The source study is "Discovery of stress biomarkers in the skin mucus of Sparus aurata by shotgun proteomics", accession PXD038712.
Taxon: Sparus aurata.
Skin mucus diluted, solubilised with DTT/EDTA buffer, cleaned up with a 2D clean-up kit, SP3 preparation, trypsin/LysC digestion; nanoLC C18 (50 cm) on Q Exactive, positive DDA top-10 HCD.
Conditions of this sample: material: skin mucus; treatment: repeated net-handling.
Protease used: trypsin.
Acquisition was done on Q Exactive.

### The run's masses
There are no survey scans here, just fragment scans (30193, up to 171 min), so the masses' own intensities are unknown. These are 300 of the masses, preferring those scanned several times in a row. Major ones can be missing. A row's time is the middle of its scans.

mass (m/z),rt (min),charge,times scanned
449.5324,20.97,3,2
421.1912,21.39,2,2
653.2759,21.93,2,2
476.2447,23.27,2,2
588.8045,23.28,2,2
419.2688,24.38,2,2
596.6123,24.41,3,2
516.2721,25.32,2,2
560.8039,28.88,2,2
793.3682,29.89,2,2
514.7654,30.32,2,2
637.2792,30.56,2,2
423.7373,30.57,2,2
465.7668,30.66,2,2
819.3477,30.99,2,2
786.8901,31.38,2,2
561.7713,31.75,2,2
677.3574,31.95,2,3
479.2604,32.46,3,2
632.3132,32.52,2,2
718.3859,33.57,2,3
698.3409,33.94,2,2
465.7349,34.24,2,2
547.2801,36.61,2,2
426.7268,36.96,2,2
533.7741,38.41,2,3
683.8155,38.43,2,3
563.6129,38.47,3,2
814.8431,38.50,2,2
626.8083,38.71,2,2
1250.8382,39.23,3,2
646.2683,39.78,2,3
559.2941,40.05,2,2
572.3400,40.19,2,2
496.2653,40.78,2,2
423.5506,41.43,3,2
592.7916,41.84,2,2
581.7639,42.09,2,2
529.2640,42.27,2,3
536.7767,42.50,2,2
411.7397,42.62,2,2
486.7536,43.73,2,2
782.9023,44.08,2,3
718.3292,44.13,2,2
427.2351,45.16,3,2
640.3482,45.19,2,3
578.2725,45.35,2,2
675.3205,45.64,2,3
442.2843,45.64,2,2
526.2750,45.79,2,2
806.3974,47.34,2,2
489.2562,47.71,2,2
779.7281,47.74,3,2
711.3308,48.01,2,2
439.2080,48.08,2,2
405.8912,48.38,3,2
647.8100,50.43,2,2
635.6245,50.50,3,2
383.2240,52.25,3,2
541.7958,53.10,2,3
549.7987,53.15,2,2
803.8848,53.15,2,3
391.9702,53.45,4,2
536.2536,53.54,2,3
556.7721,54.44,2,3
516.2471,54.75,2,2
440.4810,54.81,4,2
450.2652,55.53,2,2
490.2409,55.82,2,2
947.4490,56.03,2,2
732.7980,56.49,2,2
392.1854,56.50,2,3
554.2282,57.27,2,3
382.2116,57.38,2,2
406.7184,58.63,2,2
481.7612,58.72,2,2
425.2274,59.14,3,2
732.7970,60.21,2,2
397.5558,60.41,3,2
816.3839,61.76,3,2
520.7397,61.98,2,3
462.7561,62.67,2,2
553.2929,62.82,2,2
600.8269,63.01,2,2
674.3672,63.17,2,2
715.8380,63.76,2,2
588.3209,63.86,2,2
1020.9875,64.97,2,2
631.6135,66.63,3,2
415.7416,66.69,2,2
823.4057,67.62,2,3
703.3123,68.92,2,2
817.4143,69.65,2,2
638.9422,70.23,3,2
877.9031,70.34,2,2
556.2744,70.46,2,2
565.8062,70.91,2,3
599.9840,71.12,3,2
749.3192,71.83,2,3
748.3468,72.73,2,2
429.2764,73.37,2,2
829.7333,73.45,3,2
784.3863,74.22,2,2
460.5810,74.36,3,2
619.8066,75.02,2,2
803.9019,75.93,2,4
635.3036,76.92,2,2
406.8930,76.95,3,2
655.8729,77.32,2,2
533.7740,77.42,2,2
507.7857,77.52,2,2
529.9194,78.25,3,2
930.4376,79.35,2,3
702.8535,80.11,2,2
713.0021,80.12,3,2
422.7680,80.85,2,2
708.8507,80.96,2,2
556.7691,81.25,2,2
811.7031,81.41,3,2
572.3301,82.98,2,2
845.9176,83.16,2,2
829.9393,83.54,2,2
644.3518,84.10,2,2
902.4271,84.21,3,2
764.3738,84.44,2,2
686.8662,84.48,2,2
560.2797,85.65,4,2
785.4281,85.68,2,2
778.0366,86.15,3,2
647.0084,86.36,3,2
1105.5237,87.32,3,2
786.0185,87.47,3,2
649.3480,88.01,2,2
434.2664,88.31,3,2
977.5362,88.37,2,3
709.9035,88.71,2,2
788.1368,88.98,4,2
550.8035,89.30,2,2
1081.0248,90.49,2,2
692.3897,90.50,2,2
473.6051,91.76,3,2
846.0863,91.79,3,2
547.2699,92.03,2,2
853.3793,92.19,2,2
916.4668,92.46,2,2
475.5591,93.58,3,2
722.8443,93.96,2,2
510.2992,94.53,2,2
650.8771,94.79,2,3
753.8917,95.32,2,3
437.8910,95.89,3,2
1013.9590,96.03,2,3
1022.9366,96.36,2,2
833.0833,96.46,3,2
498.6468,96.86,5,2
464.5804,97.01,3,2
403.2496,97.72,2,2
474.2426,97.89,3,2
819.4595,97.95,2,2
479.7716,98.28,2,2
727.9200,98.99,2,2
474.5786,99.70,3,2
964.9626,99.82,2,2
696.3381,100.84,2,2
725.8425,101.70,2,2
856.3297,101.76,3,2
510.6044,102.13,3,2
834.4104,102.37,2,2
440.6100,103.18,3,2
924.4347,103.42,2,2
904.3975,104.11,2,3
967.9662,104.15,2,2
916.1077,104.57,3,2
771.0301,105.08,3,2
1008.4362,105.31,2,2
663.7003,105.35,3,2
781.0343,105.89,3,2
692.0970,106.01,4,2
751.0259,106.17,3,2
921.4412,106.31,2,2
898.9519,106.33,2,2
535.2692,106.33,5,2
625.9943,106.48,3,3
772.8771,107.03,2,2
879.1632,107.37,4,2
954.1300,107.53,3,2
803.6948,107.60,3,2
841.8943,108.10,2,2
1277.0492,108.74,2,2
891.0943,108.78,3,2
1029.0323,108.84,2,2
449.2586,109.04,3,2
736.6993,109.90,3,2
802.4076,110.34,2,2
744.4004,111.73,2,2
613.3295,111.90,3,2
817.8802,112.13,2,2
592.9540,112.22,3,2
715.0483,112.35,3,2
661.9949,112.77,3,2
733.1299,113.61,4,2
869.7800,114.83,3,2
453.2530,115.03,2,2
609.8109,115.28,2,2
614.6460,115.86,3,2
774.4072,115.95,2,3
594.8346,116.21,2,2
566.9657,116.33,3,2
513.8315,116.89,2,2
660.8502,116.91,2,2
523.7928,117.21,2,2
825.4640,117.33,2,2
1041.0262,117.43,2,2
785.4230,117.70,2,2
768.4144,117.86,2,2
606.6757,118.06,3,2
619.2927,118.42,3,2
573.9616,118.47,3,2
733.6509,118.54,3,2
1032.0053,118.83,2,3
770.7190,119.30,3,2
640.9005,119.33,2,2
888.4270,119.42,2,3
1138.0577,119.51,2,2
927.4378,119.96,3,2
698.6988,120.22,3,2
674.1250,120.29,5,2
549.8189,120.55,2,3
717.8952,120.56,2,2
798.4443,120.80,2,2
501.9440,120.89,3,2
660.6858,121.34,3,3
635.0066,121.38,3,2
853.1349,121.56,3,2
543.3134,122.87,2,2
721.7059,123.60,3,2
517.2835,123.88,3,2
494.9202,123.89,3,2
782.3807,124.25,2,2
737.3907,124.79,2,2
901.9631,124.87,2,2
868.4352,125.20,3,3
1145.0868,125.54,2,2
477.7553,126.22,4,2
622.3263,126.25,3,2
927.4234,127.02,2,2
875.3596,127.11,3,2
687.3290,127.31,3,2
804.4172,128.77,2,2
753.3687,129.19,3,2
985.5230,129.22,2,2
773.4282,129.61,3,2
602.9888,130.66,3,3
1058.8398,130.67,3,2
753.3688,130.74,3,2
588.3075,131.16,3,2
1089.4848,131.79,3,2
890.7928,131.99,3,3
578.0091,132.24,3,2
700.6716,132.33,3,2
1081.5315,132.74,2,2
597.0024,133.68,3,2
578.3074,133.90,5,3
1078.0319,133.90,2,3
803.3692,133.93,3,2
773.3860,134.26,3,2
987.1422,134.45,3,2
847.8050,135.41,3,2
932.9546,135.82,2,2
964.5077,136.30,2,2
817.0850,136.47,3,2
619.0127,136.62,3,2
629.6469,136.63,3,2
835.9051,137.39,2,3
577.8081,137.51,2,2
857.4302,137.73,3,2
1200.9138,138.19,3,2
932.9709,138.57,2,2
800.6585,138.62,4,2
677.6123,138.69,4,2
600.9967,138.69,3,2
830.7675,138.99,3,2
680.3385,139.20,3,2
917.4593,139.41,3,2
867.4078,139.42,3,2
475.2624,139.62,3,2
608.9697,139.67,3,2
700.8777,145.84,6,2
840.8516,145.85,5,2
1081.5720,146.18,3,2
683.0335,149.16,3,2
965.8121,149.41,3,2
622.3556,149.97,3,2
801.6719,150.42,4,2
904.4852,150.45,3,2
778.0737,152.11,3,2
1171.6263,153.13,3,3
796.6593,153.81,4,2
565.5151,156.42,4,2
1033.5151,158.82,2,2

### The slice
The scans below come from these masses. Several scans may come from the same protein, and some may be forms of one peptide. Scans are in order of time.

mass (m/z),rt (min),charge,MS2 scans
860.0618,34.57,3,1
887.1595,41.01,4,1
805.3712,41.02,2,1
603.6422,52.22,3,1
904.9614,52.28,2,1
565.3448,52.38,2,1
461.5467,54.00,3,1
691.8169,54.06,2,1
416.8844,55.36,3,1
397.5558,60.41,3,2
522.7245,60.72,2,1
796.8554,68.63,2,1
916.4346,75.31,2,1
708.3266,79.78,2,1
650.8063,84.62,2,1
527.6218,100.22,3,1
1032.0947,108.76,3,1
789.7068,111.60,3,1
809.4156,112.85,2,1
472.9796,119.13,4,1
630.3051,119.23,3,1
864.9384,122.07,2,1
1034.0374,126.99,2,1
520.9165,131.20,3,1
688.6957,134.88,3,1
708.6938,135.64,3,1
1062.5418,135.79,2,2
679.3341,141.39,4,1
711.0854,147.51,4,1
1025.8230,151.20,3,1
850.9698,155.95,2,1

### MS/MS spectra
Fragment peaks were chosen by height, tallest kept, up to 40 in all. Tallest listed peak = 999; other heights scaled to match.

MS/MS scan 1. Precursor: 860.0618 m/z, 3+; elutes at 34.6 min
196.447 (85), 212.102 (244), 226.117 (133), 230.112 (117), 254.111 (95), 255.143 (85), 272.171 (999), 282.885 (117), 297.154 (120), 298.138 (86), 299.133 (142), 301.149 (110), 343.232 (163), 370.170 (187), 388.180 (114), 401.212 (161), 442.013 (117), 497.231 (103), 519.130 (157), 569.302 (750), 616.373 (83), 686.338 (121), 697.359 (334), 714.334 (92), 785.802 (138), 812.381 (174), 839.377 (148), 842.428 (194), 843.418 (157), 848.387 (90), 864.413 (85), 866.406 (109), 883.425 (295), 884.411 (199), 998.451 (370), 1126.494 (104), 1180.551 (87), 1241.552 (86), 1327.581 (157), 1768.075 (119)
Interpreted peaks:
  272.171 y2+
  401.212 y3+
  569.302 y5+
  697.359 y6+
  812.381 y7+
  883.425 y8+
  998.451 y9+
  1126.494 y10+
  1327.581 y12+
  230.112 b3+
  301.149 b4+
  388.180 b5+
  884.411 b11+
  1180.551 b15+
  255.143 y2-NH3+
  839.377 y17-NH3++
  212.102 b3-H2O+
  370.170 b5-H2O+
  866.406 b11-H2O+
  226.117 internal QP
  297.154 internal QPA
  298.138 internal PAE
  497.231 internal PSSGPA
Match: ASAASPSSGPAPAGAASNQDADQPAEPR
Match confidence: high, 99%
From: COP9 constitutive photomorphogenic homolog subunit 7A (COPS7A, A0A671YEV1)

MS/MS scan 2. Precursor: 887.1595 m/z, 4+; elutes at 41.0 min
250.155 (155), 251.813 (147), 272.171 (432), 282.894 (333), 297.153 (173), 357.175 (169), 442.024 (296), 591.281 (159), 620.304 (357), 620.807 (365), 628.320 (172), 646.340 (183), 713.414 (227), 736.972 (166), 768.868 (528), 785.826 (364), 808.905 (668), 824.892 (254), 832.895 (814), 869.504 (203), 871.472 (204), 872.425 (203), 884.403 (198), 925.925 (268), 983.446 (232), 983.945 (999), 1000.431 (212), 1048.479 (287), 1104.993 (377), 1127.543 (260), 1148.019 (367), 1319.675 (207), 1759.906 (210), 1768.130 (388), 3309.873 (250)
Interpreted peaks:
  272.171 y2+
  620.304 y11++
  768.868 y14++
  832.895 y15++
  925.925 y17++
  983.446 y18++
  1148.019 y21++
  884.403 b11+
  297.153 internal QPA
  620.807 y11++ M+1
Match: ASAASPSSGPAPAGAASNQDADQPAEPRDPASSQEPR
Match confidence: low, 60%
From: COP9 constitutive photomorphogenic homolog subunit 7A (COPS7A, A0A671YEV1), if the peptide is right

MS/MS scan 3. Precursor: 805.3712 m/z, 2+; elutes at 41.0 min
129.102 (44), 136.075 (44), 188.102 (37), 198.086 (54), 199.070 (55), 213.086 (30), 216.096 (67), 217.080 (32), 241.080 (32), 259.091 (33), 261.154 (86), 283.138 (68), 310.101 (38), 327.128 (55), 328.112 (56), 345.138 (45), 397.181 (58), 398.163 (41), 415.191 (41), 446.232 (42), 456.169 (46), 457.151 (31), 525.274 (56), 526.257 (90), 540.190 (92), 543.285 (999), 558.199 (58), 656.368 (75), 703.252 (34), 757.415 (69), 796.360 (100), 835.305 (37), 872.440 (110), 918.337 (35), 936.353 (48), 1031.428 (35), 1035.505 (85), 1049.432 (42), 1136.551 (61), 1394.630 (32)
Interpreted peaks:
  261.154 y2+
  446.232 y4+
  543.285 y5+
  656.368 y6+
  757.415 y7+
  872.440 y8+
  1035.505 y9+
  1136.551 y10+
  1394.630 y12+
  216.096 b2+
  345.138 b3+
  129.102 y1-H2O+
  526.257 y5-NH3+
  198.086 b2-H2O+
  199.070 b2-NH3+
  327.128 b3-H2O+
  328.112 b3-NH3+
  456.169 b4-H2O+
  457.151 b4-NH3+
  558.199 b5-NH3+
  835.305 b7-H2O+
  936.353 b8-H2O+
  1049.432 b9-H2O+
  188.102 a2+
  796.360 precursor-H2O++
  217.080 internal SE
  241.080 internal EE-H2O
  259.091 internal EE
  283.138 internal PGQ
  397.181 internal PGQN
  136.075 immonium Y
Match: QSEETYDTIPGQNK
Match confidence: high, 99%
From: Karyopherin (importin) beta 3 (IPO5, A0A671UIE3)

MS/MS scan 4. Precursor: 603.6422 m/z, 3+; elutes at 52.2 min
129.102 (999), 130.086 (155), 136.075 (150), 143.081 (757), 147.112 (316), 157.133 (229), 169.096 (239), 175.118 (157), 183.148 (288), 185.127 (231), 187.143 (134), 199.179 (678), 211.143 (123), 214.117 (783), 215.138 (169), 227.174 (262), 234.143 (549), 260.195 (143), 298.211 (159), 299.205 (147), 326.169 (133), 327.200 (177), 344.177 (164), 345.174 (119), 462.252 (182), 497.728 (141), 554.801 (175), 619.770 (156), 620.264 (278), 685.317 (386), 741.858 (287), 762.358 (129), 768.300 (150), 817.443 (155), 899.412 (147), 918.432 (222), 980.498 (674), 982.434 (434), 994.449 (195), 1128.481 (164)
Interpreted peaks:
  147.112 y1+
  234.143 y2+
  462.252 y4+
  762.358 y7+
  899.412 y8+
  1128.481 y10+
  685.317 y12++
  741.858 y13++
  143.081 b2+
  214.117 b3+
  327.200 b4+
  129.102 y1-H2O+
  130.086 y1-NH3+
  345.174 y3-H2O+
  619.770 y11-H2O++
  620.264 y11-NH3++
  299.205 a4+
  157.133 internal AL-CO
  185.127 internal AL
  199.179 internal LL-CO
  227.174 internal LL
  298.211 internal ALL
Match: AAALLLQNDHNADVESK
Match confidence: high, 99%
From: Ankyrin 3 (ANK3, A0A671XW42)

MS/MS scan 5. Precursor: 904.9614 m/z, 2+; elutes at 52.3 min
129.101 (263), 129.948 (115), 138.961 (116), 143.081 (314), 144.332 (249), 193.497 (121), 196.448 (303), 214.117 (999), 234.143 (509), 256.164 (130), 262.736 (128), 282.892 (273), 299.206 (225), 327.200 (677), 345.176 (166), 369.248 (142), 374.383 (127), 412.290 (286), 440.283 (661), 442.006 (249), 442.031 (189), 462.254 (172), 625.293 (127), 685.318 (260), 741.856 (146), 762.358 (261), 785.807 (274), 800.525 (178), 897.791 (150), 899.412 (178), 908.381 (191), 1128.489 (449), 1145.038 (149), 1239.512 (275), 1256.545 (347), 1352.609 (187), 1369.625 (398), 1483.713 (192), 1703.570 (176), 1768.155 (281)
The same neutral mass as scan 4, at another charge and at about the same time. Recurring here: scan 4's b4+, y2+, y4+, y7+, y8+, y10+, y12++ and y13++.
Interpreted peaks:
  234.143 y2+
  462.254 y4+
  762.358 y7+
  899.412 y8+
  1128.489 y10+
  1256.545 y11+
  1369.625 y12+
  685.318 y12++
  741.856 y13++
  143.081 b2+
  214.117 b3+
  327.200 b4+
  440.283 b5+
  129.101 y1-H2O+
  345.176 y3-H2O+
  1239.512 y11-NH3+
  1352.609 y12-NH3+
  299.206 a4+
  412.290 a5+
  256.164 internal AAL
  369.248 internal AALL
Match: AAALLLQNDHNADVESK
Match confidence: high, 99%
From: Ankyrin 3 (ANK3, A0A671XW42)

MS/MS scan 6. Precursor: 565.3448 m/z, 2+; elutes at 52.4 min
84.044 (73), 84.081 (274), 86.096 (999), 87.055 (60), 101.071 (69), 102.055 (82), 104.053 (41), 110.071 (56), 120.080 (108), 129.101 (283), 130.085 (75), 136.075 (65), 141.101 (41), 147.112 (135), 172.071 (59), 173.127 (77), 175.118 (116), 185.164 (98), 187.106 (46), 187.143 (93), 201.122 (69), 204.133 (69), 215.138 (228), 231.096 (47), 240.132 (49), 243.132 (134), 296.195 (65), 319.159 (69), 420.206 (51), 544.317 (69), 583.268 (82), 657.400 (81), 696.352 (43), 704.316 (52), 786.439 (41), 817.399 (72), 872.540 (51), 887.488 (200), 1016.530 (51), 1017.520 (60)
Interpreted peaks:
  147.112 y1+
  872.540 y8+
  129.101 y1-H2O+
  130.085 y1-NH3+
  240.132 b2-H2O+
  84.044 immonium E-H2O
  84.081 immonium K-NH3
  86.096 immonium L/I
  102.055 immonium E
Match: KEVAVLETIK
Match confidence: low, 60%
From: Major vault protein (MVP, A0A671WGR6), if the peptide is right

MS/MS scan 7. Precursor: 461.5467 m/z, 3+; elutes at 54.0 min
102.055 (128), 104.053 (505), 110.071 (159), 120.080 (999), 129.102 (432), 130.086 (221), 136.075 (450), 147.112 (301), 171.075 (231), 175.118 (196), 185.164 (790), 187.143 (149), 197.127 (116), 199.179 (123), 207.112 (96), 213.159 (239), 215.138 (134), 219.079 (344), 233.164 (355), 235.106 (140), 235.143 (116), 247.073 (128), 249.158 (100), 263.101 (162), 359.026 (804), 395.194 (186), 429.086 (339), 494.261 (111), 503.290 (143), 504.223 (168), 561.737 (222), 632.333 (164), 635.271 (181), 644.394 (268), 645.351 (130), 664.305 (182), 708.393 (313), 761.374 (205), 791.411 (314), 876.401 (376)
Interpreted peaks:
  147.112 y1+
  503.290 y4+
  632.333 y5+
  761.374 y6+
  876.401 y7+
  504.223 y8++
  561.737 y9++
  635.271 y10++
  129.102 y1-H2O+
  130.086 y1-NH3+
  233.164 a2+
  102.055 immonium E
  104.053 immonium M
  120.080 immonium F
Match: LFDMDEEERAK
Match confidence: high, 99%
From: Obg-like ATPase 1 (LOC115597645, A0A671YQK5)

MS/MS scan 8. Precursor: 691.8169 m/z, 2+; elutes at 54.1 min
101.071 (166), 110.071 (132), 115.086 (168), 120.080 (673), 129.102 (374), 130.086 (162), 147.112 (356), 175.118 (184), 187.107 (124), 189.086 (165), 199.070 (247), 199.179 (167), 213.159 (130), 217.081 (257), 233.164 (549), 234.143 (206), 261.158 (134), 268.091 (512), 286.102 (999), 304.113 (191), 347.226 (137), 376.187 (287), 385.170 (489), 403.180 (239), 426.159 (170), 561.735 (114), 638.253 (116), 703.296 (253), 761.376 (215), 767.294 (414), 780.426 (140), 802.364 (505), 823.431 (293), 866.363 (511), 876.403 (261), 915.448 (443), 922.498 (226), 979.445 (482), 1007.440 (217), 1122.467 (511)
The same neutral mass as scan 7, at another charge and at about the same time. The peaks in common include scan 7's y1+, y6+, y7+ and y9++.
Interpreted peaks:
  147.112 y1+
  761.376 y6+
  876.403 y7+
  1007.440 y8+
  1122.467 y9+
  561.735 y9++
  261.158 b2+
  376.187 b3+
  129.102 y1-H2O+
  130.086 y1-NH3+
  233.164 a2+
  120.080 immonium F
Match: LFDMDEEERAK
Match confidence: fairly high, 95%
From: Obg-like ATPase 1 (LOC115597645, A0A671YQK5)
Further peaks fit a co-eluting peptide: DTSVIVEM(ox)DNSR/2 at m/z 691.32, with y1+ 175.118, b2+ 217.081, b3+ 304.113, b4+ 403.180, y5+ 638.253, y6+ 767.294, y7+ 866.363, y8+ 979.445

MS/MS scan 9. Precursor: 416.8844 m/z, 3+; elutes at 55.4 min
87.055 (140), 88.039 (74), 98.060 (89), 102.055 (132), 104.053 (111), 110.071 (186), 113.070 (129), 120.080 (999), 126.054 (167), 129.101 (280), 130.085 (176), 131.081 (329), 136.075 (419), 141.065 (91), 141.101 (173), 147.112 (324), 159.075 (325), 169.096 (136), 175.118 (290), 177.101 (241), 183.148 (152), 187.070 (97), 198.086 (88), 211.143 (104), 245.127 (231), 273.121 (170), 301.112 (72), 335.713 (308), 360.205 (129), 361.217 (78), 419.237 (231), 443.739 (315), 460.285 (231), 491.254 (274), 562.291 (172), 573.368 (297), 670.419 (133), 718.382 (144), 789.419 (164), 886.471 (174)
Interpreted peaks:
  147.112 y1+
  718.382 y6+
  789.419 y7+
  886.471 y8+
  443.739 y8++
  159.075 b2+
  129.101 y1-H2O+
  130.085 y1-NH3+
  141.065 b2-H2O+
  198.086 b3-H2O+
  131.081 a2+
  110.071 immonium H
  120.080 immonium F
Match: ASGFPASFHTVK
Match confidence: fairly high, 90%
From: Uncharacterized protein (LOC115573999, A0A671WVG5)

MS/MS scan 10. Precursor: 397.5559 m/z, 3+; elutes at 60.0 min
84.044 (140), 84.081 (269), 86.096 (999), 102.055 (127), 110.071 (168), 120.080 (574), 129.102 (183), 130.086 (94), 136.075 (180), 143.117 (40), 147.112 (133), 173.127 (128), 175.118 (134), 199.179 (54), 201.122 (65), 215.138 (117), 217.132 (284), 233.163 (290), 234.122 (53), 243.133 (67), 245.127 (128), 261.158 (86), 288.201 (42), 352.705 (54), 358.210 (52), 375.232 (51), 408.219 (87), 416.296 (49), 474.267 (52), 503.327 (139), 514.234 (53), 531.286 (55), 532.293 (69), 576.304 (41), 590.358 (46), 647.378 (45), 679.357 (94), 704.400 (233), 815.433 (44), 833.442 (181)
Interpreted peaks:
  147.112 y1+
  416.296 y3+
  503.327 y4+
  590.358 y5+
  647.378 y6+
  704.400 y7+
  352.705 y7++
  833.442 y8+
  245.127 b2+
  358.210 b3+
  129.102 y1-H2O+
  130.086 y1-NH3+
  815.433 y8-H2O+
  408.219 y8-H2O++
  217.132 a2+
  173.127 internal SL-CO
  201.122 internal SL
  215.138 internal LE-CO
  233.163 internal FL-CO
  243.133 internal LE
  261.158 internal FL
  84.044 immonium E-H2O
  84.081 immonium K-NH3
  86.096 immonium L/I
  102.055 immonium E
  120.080 immonium F
Match: PFLEGGSSLRK
Match confidence: high, 99%
From: Uncharacterized protein (LOC115573999, A0A671WVG5)

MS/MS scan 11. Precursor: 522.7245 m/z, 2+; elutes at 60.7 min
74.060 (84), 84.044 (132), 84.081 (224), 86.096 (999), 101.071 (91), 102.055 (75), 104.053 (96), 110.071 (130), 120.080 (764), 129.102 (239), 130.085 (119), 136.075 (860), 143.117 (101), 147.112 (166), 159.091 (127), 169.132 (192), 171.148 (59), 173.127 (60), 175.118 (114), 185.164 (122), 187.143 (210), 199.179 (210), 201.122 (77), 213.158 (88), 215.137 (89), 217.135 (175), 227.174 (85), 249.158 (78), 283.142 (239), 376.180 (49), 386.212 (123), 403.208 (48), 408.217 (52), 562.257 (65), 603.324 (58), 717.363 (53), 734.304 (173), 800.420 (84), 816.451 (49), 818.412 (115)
Interpreted peaks:
  147.112 y1+
  376.180 y3+
  562.257 y4+
  734.304 y6+
  129.102 y1-H2O+
  130.085 y1-NH3+
  283.142 a2+
  84.081 immonium K-NH3
  120.080 immonium F
  136.075 immonium Y
  159.091 immonium W
Match: FYGDWNDK
Match confidence: high, 99%
From: Obg-like ATPase 1 (LOC115597645, A0A671YQK5)

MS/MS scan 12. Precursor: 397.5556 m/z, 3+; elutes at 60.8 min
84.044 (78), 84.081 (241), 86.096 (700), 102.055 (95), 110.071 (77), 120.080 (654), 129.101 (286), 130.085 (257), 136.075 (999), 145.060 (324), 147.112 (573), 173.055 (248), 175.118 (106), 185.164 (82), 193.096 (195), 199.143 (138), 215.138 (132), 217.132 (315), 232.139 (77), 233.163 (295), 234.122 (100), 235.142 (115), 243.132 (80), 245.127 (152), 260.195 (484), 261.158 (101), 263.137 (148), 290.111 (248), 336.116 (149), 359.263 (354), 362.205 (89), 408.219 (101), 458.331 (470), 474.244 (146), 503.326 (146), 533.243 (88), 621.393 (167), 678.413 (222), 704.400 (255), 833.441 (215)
The same precursor as scan 10. The peaks in common include scan 10's b2+, y1+, y4+, y7+ and y8+.
Interpreted peaks:
  147.112 y1+
  503.326 y4+
  704.400 y7+
  833.441 y8+
  245.127 b2+
  129.101 y1-H2O+
  130.085 y1-NH3+
  408.219 y8-H2O++
  217.132 a2+
  84.044 immonium E-H2O
  84.081 immonium K-NH3
  86.096 immonium L/I
  102.055 immonium E
  120.080 immonium F
Match: PFLEGGSSLRK
Match confidence: high, 99%
From: Uncharacterized protein (LOC115573999, A0A671WVG5)

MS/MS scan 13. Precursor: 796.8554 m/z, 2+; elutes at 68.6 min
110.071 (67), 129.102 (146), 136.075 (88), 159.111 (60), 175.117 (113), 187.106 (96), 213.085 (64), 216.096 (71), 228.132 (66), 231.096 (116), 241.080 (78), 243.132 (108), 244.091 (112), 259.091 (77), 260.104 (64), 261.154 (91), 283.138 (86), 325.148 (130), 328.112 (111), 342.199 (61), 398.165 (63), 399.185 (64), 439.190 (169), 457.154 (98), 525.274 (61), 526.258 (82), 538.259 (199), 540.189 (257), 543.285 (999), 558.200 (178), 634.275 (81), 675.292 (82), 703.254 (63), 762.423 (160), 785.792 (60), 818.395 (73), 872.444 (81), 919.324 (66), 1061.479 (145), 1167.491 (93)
Relative to scan 3, the neutral mass is about 17.03 Da lighter. Shared peaks include scan 3's y2+, y5+ and y8+. Shifted by that mass: scan 3's b3+ to 328.112.
Interpreted peaks:
  261.154 y2+
  543.285 y5+
  872.444 y8+
  328.112 b3+
  457.154 b4+
  558.200 b5+
  129.102 y1-H2O+
  526.258 y5-NH3+
  540.189 b5-H2O+
  703.254 b6-H2O+
  919.324 b8-H2O+
  213.085 internal ET-H2O
  231.096 internal ET
  241.080 internal EE-H2O
  259.091 internal EE
  283.138 internal PGQ
  136.075 immonium Y
Match: (pyro)-QSEETYDTIPGQNK
Match confidence: fairly high, 90%
From: Karyopherin (importin) beta 3 (IPO5, A0A671UIE3)

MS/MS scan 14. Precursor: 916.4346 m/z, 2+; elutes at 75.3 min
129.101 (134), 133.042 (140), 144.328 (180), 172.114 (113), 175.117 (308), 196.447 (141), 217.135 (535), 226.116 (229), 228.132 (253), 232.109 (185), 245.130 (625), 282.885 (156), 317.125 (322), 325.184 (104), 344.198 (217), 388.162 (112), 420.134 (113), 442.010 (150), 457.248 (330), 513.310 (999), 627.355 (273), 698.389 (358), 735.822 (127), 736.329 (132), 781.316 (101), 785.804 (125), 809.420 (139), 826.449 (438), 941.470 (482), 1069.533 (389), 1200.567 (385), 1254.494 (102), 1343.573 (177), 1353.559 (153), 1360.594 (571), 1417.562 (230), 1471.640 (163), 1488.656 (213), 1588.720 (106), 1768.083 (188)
Interpreted peaks:
  175.117 y1+
  513.310 y4+
  627.355 y5+
  698.389 y6+
  826.449 y7+
  941.470 y8+
  1069.533 y9+
  1200.567 y10+
  1360.594 y11+
  1488.656 y12+
  245.130 b2+
  344.198 b3+
  809.420 y7-NH3+
  1343.573 y11-NH3+
  1471.640 y12-NH3+
  735.822 y12-H2O++
  217.135 a2+
  226.116 internal PQ
  228.132 internal VQ
  388.162 internal VQC(cam)
  420.134 internal QC(cam)M
  133.042 immonium C(cam)
  736.329 y12-H2O++ M+1
Match: MLVQC(cam)MQDQANPQIR
Match confidence: high, 99%
From: Karyopherin (importin) beta 3 (IPO5, A0A671UIE3)

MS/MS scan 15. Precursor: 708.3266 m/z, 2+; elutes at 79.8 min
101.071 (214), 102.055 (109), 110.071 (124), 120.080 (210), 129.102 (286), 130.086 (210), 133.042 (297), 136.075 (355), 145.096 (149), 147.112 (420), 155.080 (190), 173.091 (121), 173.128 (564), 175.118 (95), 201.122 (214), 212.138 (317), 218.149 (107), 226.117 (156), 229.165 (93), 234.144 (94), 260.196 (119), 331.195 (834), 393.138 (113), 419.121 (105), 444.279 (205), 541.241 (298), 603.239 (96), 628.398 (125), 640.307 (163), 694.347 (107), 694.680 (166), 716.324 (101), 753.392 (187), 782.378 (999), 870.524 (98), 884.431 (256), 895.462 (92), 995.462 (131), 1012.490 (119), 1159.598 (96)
Interpreted peaks:
  147.112 y1+
  218.149 y2+
  541.241 y4+
  640.307 y5+
  753.392 y6+
  884.431 y7+
  1012.490 y8+
  173.091 b2+
  129.102 y1-H2O+
  130.086 y1-NH3+
  201.122 y2-NH3+
  995.462 y8-NH3+
  155.080 b2-H2O+
  226.117 b3-H2O+
  145.096 a2+
  101.071 immonium Q
  133.042 immonium C(cam)
  136.075 immonium Y
Match: ATAC(cam)QMLVC(cam)YAK
Match confidence: high, 99%
From: Karyopherin (importin) beta 3 (IPO5, A0A671UIE3)

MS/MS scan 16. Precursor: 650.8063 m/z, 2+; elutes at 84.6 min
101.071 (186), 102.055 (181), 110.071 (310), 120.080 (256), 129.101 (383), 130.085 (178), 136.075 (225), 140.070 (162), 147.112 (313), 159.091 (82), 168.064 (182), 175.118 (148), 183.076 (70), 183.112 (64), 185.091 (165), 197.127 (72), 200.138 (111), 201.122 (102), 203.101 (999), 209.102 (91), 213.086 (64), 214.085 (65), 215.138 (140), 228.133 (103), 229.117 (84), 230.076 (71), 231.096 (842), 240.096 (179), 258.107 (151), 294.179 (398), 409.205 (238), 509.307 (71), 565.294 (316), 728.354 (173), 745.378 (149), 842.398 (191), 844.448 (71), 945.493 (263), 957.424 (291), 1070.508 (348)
Interpreted peaks:
  147.112 y1+
  294.179 y2+
  409.205 y3+
  565.294 y5+
  728.354 y6+
  842.398 y7+
  957.424 y8+
  1070.508 y9+
  231.096 b2+
  129.101 y1-H2O+
  130.085 y1-NH3+
  213.086 b2-H2O+
  203.101 a2+
  201.122 internal LD-CO
  229.117 internal LD
  230.076 internal DN
  102.055 immonium E
  120.080 immonium F
  136.075 immonium Y
Match: TELDNYGVDFK
Match confidence: high, 99%
From: Uncharacterized protein (LOC115573999, A0A671WVG5)

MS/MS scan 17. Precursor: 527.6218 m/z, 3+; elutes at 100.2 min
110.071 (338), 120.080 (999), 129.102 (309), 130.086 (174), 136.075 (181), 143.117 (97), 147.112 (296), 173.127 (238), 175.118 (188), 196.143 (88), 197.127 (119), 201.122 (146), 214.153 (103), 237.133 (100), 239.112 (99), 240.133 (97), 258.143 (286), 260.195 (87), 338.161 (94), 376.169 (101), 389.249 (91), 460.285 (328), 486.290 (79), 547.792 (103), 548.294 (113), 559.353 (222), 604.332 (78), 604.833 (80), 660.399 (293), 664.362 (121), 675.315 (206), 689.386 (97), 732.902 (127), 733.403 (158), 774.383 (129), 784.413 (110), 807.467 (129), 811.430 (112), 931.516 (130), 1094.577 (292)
Interpreted peaks:
  175.118 y1+
  389.249 y3+
  460.285 y4+
  559.353 y5+
  660.399 y6+
  807.467 y7+
  239.112 b2+
  376.169 b3+
  675.315 b6+
  338.161 b6++
  774.383 b7+
  173.127 internal TV-CO
  201.122 internal TV
  237.133 internal HV
  110.071 immonium H
  120.080 immonium F
Match: THHVAEVFTVATLR
Match confidence: high, 99%
From: Uncharacterized protein (LOC115573999, A0A671WVG5)

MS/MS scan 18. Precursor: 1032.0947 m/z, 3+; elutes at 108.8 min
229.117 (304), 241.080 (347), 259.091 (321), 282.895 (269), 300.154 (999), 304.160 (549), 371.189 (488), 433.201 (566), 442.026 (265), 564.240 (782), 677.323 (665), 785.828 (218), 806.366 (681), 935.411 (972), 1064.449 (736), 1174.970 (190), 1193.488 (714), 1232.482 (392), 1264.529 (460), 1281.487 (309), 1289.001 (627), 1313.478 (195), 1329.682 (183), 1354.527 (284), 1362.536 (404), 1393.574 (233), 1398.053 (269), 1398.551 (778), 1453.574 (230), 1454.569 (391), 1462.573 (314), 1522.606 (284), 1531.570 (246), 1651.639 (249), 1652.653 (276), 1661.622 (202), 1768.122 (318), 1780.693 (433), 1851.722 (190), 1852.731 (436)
Interpreted peaks:
  304.160 y2+
  433.201 y3+
  564.240 y4+
  677.323 y5+
  806.366 y6+
  935.411 y7+
  1064.449 y8+
  1193.488 y9+
  1264.529 y10+
  1393.574 y11+
  1522.606 y12+
  1651.639 y13+
  1780.693 y14+
  1851.722 y15+
  1289.001 y21++
  1362.536 y22++
  1398.053 y23++
  1462.573 y24++
  300.154 b3+
  371.189 b4+
  1453.574 y24-H2O++
  229.117 internal VE
  241.080 internal EE-H2O
  259.091 internal EE
  1398.551 y23++ M+1
  1652.653 y13+ M+1
Match: AVEAFNDTEEHAEEEEAEEEELMEER
Match confidence: high, 99%
From: Major vault protein (MVP, A0A671WGR6)

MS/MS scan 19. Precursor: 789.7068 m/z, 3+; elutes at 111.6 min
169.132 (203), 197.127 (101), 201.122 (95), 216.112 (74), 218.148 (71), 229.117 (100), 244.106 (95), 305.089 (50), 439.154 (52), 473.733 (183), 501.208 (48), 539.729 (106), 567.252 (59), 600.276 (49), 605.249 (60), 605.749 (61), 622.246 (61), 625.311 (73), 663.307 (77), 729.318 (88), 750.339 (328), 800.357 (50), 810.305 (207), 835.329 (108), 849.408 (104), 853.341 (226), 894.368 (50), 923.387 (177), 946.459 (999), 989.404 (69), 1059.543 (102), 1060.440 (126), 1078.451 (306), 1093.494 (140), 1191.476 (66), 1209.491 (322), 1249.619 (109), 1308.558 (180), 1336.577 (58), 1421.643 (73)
Interpreted peaks:
  218.148 y2+
  663.307 y6+
  750.339 y7+
  849.408 y8+
  946.459 y9+
  473.733 y9++
  1059.543 y10+
  853.341 b7+
  1078.451 b10+
  539.729 b10++
  1209.491 b11+
  605.249 b11++
  1308.558 b12+
  1421.643 b13+
  201.122 y2-NH3+
  835.329 b7-H2O+
  989.404 b9-H2O+
  1060.440 b10-H2O+
  1191.476 b11-H2O+
  169.132 internal PV-CO
  197.127 internal PV
  229.117 internal VE
  305.089 internal SGC(cam)
  439.154 internal DAHD
  501.208 internal PVSGC(cam)
  600.276 internal PVSGC(cam)V
  605.749 b11++ M+1
Match: EWVDAHDPGAMVIPVSGC(cam)VEAK
Match confidence: fairly high, 90%
From: Obg-like ATPase 1 (LOC115597645, A0A671YQK5)
Further peaks fit a co-eluting peptide: GWDQGLLGMC(cam)EGEK/2 at m/z 790.34, with b2+ 244.106, y5+ 622.246, y7+ 810.305, y8+ 923.387, y10+ 1093.494, y12+ 1336.577

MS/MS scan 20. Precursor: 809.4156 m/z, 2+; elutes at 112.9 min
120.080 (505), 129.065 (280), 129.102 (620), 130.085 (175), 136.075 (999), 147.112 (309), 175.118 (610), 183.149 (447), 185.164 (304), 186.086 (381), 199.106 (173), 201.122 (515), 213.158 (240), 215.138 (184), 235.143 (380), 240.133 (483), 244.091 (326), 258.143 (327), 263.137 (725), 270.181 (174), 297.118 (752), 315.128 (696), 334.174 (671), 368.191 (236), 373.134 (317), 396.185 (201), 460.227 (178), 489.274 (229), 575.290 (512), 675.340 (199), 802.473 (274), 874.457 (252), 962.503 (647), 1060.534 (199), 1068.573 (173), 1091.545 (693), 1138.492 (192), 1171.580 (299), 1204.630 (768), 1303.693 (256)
Interpreted peaks:
  175.118 y1+
  489.274 y4+
  802.473 y7+
  962.503 y8+
  1091.545 y9+
  1204.630 y10+
  1303.693 y11+
  315.128 b3+
  297.118 b3-H2O+
  396.185 b4-H2O+
Match: EGQVLEC(cam)SLINSIR
Match confidence: high, 99%
From: 1-phosphatidylinositol 4,5-bisphosphate phosphodiesterase (PLCB4, A0A671TWL8)

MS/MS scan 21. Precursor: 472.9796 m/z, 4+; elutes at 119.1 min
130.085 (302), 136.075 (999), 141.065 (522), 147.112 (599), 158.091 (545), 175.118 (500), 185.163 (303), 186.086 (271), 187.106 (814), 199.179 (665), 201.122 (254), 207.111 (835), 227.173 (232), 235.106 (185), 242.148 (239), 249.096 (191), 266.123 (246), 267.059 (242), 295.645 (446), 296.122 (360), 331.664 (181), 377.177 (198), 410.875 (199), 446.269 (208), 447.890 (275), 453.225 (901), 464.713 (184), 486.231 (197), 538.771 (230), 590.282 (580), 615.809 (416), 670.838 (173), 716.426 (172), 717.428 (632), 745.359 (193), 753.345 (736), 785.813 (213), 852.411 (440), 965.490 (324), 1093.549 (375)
Interpreted peaks:
  175.118 y1+
  453.225 y3+
  590.282 y4+
  295.645 y4++
  753.345 y5+
  377.177 y5++
  852.411 y6+
  965.490 y7+
  1093.549 y8+
  615.809 y9++
  410.875 y9+++
  745.359 y11++
  186.086 b2+
  538.771 y8-NH3++
  158.091 a2+
  242.148 internal QL
  266.123 internal QH
  136.075 immonium Y
Match: NADVMQHQLVYHFMR
Match confidence: high, 99%
From: Uncharacterized protein (LOC115573999, A0A671WVG5)

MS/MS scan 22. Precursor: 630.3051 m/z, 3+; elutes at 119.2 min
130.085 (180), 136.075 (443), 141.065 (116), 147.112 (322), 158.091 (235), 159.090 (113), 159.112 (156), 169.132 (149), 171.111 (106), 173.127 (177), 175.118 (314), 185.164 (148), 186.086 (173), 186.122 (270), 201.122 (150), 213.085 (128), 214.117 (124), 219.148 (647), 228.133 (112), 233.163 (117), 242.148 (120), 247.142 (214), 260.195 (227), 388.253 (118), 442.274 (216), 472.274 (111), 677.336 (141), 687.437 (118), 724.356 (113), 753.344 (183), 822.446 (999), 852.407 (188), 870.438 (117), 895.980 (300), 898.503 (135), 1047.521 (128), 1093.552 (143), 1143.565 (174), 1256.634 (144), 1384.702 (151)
Same neutral mass as scan 21, at another charge and at about the same time. The peaks in common include that scan's b2+, y1+, y5+, y6+ and y8+.
Interpreted peaks:
  175.118 y1+
  753.344 y5+
  852.407 y6+
  1093.552 y8+
  186.086 b2+
  158.091 a2+
  136.075 immonium Y
Match: NADVMQHQLVYHFMR
Match confidence: fairly high, 90%
From: Uncharacterized protein (LOC115573999, A0A671WVG5)

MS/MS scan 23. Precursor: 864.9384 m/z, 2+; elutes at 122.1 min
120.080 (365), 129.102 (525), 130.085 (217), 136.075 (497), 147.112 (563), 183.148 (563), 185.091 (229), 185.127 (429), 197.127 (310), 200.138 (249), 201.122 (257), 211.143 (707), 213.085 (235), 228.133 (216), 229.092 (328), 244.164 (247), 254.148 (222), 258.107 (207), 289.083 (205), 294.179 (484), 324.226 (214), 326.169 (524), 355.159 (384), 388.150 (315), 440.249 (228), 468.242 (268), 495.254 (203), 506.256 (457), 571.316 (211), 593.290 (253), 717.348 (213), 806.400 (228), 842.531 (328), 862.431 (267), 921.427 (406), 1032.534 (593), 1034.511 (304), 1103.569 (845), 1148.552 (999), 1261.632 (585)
Interpreted peaks:
  147.112 y1+
  294.179 y2+
  506.256 y4+
  593.290 y5+
  806.400 y7+
  921.427 y8+
  1034.511 y9+
  1148.552 y10+
  1261.632 y11+
  258.107 b3+
  355.159 b4+
  468.242 b5+
  129.102 y1-H2O+
  130.085 y1-NH3+
  440.249 a5+
  324.226 internal PLI
  326.169 internal DPL
  120.080 immonium F
Match: AADPLINLDVNSPDFK
Match confidence: fairly high, 90%
From: RNA transcription, translation and transport factor protein (RTRAF, A0A671U7G7)

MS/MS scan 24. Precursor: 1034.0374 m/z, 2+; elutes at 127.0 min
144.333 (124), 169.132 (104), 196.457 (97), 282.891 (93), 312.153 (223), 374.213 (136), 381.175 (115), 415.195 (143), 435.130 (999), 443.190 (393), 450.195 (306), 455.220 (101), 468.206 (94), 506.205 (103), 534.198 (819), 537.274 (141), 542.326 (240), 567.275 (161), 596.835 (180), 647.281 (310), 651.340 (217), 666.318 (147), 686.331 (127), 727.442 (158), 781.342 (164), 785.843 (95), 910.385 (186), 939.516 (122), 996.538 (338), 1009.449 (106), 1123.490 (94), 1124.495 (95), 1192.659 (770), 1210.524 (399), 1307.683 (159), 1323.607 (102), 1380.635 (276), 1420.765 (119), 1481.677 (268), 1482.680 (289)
Interpreted peaks:
  542.326 y5+
  727.442 y7+
  939.516 y9+
  996.538 y10+
  1192.659 y12+
  596.835 y12++
  1307.683 y13+
  1420.765 y14+
  435.130 b3+
  534.198 b4+
  647.281 b5+
  506.205 a4+
  312.153 internal DPV
Match: (pyro)-QYC(cam)VILDPVGPDGKPQLGK
Match confidence: high, 99%
From: Major vault protein (MVP, A0A671WGR6)

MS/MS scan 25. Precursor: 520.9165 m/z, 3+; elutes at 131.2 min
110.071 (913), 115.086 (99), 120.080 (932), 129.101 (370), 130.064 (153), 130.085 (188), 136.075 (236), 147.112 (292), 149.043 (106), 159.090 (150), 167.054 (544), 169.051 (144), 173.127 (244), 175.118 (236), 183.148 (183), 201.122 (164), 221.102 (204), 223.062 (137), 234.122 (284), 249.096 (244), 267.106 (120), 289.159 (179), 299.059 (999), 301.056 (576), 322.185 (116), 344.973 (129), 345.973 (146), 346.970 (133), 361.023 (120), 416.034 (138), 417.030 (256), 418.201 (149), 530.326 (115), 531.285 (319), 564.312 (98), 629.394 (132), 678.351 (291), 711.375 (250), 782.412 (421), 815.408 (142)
Interpreted peaks:
  175.118 y1+
  289.159 y3+
  418.201 y4+
  531.285 y5+
  678.351 y6+
  815.408 y7+
  267.106 b2+
  249.096 b2-H2O+
  110.071 immonium H
  120.080 immonium F
Match: EHGFFQHFIEGGR
Match confidence: high, 99%
From: Ubiquitin thioesterase (OTUB1, A0A671U744)

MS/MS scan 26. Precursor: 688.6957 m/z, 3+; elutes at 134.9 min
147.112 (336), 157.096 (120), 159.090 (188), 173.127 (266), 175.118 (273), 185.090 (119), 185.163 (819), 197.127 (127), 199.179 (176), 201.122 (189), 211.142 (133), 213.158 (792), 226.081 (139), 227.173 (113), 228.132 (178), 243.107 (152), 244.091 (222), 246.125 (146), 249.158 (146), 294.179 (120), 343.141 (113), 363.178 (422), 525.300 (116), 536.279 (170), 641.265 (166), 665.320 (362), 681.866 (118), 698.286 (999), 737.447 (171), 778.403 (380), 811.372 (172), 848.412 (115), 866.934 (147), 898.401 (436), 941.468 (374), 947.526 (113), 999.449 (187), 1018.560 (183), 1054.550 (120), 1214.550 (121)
Interpreted peaks:
  175.118 y1+
  363.178 y3+
  641.265 y5+
  698.286 y6+
  811.372 y7+
  898.401 y8+
  999.449 y9+
  848.412 y16++
  213.158 b2+
  737.447 b8+
  185.163 a2+
  157.096 internal VG
  173.127 internal SL-CO
  199.179 internal IL-CO
  201.122 internal SL
  227.173 internal IL
  228.132 internal LN
Match: VIVGPTGILNTTSLGYDGMR
Match confidence: high, 99%
From: Uncharacterized protein (LOC115573999, A0A671WVG5)
Further peaks fit a co-eluting peptide: VLNESYAAC(cam)LYLENQFK/3 at m/z 688.00, with y1+ 147.112, y2+ 294.179, y4+ 536.279, y5+ 665.320, y6+ 778.403, y7+ 941.468, y8+ 1054.550

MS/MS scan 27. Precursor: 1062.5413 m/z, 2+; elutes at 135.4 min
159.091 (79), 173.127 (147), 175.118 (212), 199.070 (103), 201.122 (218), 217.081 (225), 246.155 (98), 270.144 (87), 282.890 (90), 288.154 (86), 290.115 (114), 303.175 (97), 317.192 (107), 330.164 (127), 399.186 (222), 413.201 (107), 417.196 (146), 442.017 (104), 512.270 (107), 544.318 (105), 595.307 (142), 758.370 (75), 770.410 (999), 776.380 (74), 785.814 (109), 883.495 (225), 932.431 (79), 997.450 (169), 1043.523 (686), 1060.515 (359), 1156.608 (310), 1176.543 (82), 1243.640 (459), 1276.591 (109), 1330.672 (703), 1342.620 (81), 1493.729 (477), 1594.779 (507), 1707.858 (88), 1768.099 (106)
Interpreted peaks:
  175.118 y1+
  246.155 y2+
  317.192 y3+
  544.318 y5+
  770.410 y7+
  883.495 y8+
  1043.523 y9+
  1156.608 y10+
  1243.640 y11+
  1330.672 y12+
  1493.729 y13+
  1594.779 y14+
  1707.858 y15+
  201.122 b2+
  288.154 b3+
  417.196 b4+
  270.144 b3-H2O+
  399.186 b4-H2O+
  512.270 b5-H2O+
  776.380 b7-H2O+
  173.127 a2+
  199.070 internal SE-H2O
  217.081 internal SE
  330.164 internal LSE
Match: SLSELTYSSLC(cam)LPENIAAR
Match confidence: fairly high, 90%
From: Uncharacterized protein (LOC115573999, A0A671WVG5)

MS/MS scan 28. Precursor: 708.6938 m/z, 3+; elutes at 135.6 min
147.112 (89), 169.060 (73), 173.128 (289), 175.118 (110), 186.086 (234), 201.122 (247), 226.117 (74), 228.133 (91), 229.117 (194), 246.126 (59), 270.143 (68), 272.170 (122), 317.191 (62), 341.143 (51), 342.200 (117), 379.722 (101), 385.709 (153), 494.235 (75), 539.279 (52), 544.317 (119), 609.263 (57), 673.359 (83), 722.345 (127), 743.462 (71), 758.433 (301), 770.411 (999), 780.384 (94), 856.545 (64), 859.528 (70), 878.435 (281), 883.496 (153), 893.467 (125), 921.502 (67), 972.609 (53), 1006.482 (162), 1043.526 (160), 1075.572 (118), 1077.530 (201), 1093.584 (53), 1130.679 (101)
Same neutral mass as scan 27, in a different charge state and at about the same time. Shared peaks include that scan's b2+, y1+, y3+, y5+, y7+, y8+ and y9+.
Interpreted peaks:
  175.118 y1+
  317.191 y3+
  544.317 y5+
  673.359 y6+
  770.411 y7+
  385.709 y7++
  883.496 y8+
  1043.526 y9+
  201.122 b2+
  270.143 b3-H2O+
  173.128 a2+
  228.133 internal NI
  341.143 internal PEN
Match: SLSELTYSSLC(cam)LPENIAAR
Match confidence: fairly high, 90%
From: Uncharacterized protein (LOC115573999, A0A671WVG5)

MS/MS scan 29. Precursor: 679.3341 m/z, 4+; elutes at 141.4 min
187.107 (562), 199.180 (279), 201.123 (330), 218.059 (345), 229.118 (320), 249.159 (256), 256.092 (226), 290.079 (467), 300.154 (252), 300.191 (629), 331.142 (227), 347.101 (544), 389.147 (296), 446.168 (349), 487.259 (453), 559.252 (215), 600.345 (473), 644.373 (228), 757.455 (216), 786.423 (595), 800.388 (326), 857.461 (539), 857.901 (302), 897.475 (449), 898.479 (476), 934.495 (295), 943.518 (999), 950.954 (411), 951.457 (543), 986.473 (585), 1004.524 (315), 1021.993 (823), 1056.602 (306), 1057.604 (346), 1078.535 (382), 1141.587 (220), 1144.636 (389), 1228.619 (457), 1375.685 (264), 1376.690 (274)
Interpreted peaks:
  487.259 y4+
  600.345 y5+
  786.423 y6+
  857.461 y7+
  1004.524 y8+
  1141.587 y9+
  1228.619 y10+
  1375.685 y11+
  800.388 y13++
  857.901 y14++
  950.954 y16++
  986.473 y17++
  1021.993 y18++
  1078.535 y19++
  331.142 b3+
  559.252 b5+
  187.107 internal SV
  201.123 internal EV-CO
  218.059 internal GC(cam)
  229.118 internal EV
  290.079 internal C(cam)E
  347.101 internal GC(cam)E
  389.147 internal C(cam)EV
  446.168 internal GC(cam)EV
  951.457 y16++ M+1
  1376.690 y11+ M+1
Match: IGC(cam)EVIAASVDSHFSHFAWINTPR
Match confidence: high, 99%
From: Peroxiredoxin-1 (PRDX1, A0A671UQR2)

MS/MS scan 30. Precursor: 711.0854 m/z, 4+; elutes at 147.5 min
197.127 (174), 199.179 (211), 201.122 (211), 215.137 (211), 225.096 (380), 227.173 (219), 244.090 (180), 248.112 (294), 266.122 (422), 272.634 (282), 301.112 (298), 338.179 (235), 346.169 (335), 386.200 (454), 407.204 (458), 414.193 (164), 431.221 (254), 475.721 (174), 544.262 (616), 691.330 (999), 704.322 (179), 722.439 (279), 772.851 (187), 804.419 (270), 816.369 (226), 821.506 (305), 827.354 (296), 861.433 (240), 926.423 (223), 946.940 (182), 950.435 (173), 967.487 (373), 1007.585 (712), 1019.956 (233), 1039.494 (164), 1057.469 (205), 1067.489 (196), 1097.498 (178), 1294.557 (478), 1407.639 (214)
Interpreted peaks:
  407.204 y3+
  544.262 y4+
  272.634 y4++
  691.330 y5+
  346.169 y5++
  804.419 y6+
  861.433 y7+
  431.221 y7++
  1294.557 y11+
  1407.639 y12+
  704.322 y12++
  772.851 y13++
  816.369 y14++
  1067.489 y19++
  266.122 b3+
  950.435 b11+
  475.721 b11++
  1097.498 b12+
  248.112 b3-H2O+
  201.122 internal LS
  225.096 internal HS
  338.179 internal LSH
Match: GAHSGQGLGNAFLSHISAC(cam)DGIFHMTR
Match confidence: high, 99%
From: Obg-like ATPase 1 (LOC115597645, A0A671YQK5)

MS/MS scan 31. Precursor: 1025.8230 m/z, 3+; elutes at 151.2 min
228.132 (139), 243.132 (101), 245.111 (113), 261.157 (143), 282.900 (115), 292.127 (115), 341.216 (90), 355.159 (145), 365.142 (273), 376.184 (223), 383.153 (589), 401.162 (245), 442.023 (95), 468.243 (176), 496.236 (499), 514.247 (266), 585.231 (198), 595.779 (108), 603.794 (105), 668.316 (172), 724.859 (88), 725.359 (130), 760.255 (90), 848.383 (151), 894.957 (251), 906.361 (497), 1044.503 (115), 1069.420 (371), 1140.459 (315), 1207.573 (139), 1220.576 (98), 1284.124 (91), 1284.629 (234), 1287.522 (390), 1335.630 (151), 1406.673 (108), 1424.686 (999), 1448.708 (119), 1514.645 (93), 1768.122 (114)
Interpreted peaks:
  585.231 y4+
  906.361 y7+
  1069.420 y8+
  1140.459 y9+
  1287.522 y10+
  1514.645 y12+
  243.132 b2+
  848.383 b8+
  1044.503 b10+
  1207.573 b11+
  1335.630 b12+
  668.316 b12++
  1448.708 b13+
  724.859 b13++
  894.957 b16++
  514.247 b10-NH3++
  595.779 b11-NH3++
  228.132 internal LN
  261.157 internal LF
  292.127 internal YQ
  341.216 internal LLN
  725.359 b13++ M+1
Match: ELENGPHAPVYQLLNLFAYGTYC(cam)DYK
Match confidence: fairly high, 90%
From: COP9 constitutive photomorphogenic homolog subunit 7A (COPS7A, A0A671YEV1)

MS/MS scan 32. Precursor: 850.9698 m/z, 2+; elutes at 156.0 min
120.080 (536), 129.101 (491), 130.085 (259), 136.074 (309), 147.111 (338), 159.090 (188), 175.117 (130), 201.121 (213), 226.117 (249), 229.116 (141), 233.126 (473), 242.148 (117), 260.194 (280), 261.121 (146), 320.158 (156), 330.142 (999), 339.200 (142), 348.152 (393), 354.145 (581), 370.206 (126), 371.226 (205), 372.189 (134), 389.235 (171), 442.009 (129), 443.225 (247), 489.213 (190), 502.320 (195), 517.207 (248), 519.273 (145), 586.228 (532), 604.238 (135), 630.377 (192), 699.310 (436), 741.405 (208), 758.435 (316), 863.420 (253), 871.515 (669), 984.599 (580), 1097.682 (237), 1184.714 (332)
Interpreted peaks:
  147.111 y1+
  260.194 y2+
  389.235 y3+
  502.320 y4+
  630.377 y5+
  758.435 y6+
  871.515 y7+
  984.599 y8+
  1097.682 y9+
  1184.714 y10+
  354.145 b3+
  517.207 b4+
  604.238 b5+
  129.101 y1-H2O+
  130.085 y1-NH3+
  371.226 y3-H2O+
  741.405 y6-NH3+
  586.228 b5-H2O+
  699.310 b6-H2O+
  489.213 a4+
  201.121 internal SL
  233.126 internal PY-CO
  242.148 internal LQ
  261.121 internal PY
  330.142 internal PYS-H2O
  348.152 internal PYS
  370.206 internal LQQ
  136.074 immonium Y
Match: C(pyrocam)LPYSLLLQQLELK
Match confidence: medium, 70%
From: COP9 constitutive photomorphogenic homolog subunit 7A (COPS7A, A0A671YEV1), if the peptide is right

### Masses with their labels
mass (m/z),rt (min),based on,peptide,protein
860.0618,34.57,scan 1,ASAASPSSGPAPAGAASNQDADQPAEPR,COPS7A
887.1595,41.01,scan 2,ASAASPSSGPAPAGAASNQDADQPAEPRDPASSQEPR (uncertain),"COPS7A, if the peptide is right"
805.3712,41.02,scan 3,QSEETYDTIPGQNK,IPO5
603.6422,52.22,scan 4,AAALLLQNDHNADVESK,ANK3
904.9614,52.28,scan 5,AAALLLQNDHNADVESK,ANK3
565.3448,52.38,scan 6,KEVAVLETIK (uncertain),"MVP, if the peptide is right"
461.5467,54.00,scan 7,LFDMDEEERAK,Obg-like ATPase 1 (A0A671YQK5)
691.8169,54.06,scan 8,LFDMDEEERAK,Obg-like ATPase 1 (A0A671YQK5)
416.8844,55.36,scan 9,ASGFPASFHTVK,Uncharacterized protein (A0A671WVG5)
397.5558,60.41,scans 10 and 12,PFLEGGSSLRK,Uncharacterized protein (A0A671WVG5)
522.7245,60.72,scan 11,FYGDWNDK,Obg-like ATPase 1 (A0A671YQK5)
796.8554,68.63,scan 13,(pyro)-QSEETYDTIPGQNK,IPO5
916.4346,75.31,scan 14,MLVQC(cam)MQDQANPQIR,IPO5
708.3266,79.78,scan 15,ATAC(cam)QMLVC(cam)YAK,IPO5
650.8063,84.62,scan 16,TELDNYGVDFK,Uncharacterized protein (A0A671WVG5)
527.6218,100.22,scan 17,THHVAEVFTVATLR,Uncharacterized protein (A0A671WVG5)
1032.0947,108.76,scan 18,AVEAFNDTEEHAEEEEAEEEELMEER,MVP
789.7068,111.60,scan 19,EWVDAHDPGAMVIPVSGC(cam)VEAK,Obg-like ATPase 1 (A0A671YQK5)
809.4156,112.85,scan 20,EGQVLEC(cam)SLINSIR,PLCB4
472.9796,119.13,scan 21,NADVMQHQLVYHFMR,Uncharacterized protein (A0A671WVG5)
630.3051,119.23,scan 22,NADVMQHQLVYHFMR,Uncharacterized protein (A0A671WVG5)
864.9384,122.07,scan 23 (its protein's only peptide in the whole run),AADPLINLDVNSPDFK,RTRAF (rests on one peptide)
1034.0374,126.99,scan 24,(pyro)-QYC(cam)VILDPVGPDGKPQLGK,MVP
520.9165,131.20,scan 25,EHGFFQHFIEGGR,OTUB1
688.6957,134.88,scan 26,VIVGPTGILNTTSLGYDGMR,Uncharacterized protein (A0A671WVG5)
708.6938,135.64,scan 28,SLSELTYSSLC(cam)LPENIAAR,Uncharacterized protein (A0A671WVG5)
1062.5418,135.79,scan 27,SLSELTYSSLC(cam)LPENIAAR,Uncharacterized protein (A0A671WVG5)
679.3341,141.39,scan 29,IGC(cam)EVIAASVDSHFSHFAWINTPR,PRDX1
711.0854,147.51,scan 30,GAHSGQGLGNAFLSHISAC(cam)DGIFHMTR,Obg-like ATPase 1 (A0A671YQK5)
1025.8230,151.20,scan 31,ELENGPHAPVYQLLNLFAYGTYC(cam)DYK,COPS7A
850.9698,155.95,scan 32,C(pyrocam)LPYSLLLQQLELK (uncertain),"COPS7A, if the peptide is right"

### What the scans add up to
- Scans 1 and 31: 2 peptides of COP9 constitutive photomorphogenic homolog subunit 7A (COPS7A, A0A671YEV1). These scans cover residues 41-66 and 209-236 of its 268 residues. Scans 2 and 32 may belong here too.
- Scans 3, 13, 14 and 15: 3 peptides of Karyopherin (importin) beta 3 (IPO5, A0A671UIE3). These scans cover residues 29-42, 177-191 and 680-691 of its 1099 residues.
- Scans 7, 8, 11, 19 and 30: 4 peptides of Obg-like ATPase 1 (LOC115597645, A0A671YQK5). These scans cover residues 98-124, 201-208 and 248-280 of its 396 residues.
- Scans 9, 10, 12, 16, 17, 21, 22, 26, 27 and 28: 7 peptides of Uncharacterized protein (LOC115573999, A0A671WVG5). These scans cover residues 92-102, 292-302, 383-411, 440-459, 465-483 and 545-556 of its 695 residues.
- Scans 18 and 24: 2 peptides of Major vault protein (MVP, A0A671WGR6). These scans cover residues 293-311 and 349-374 of its 882 residues. Scan 6 may belong here too.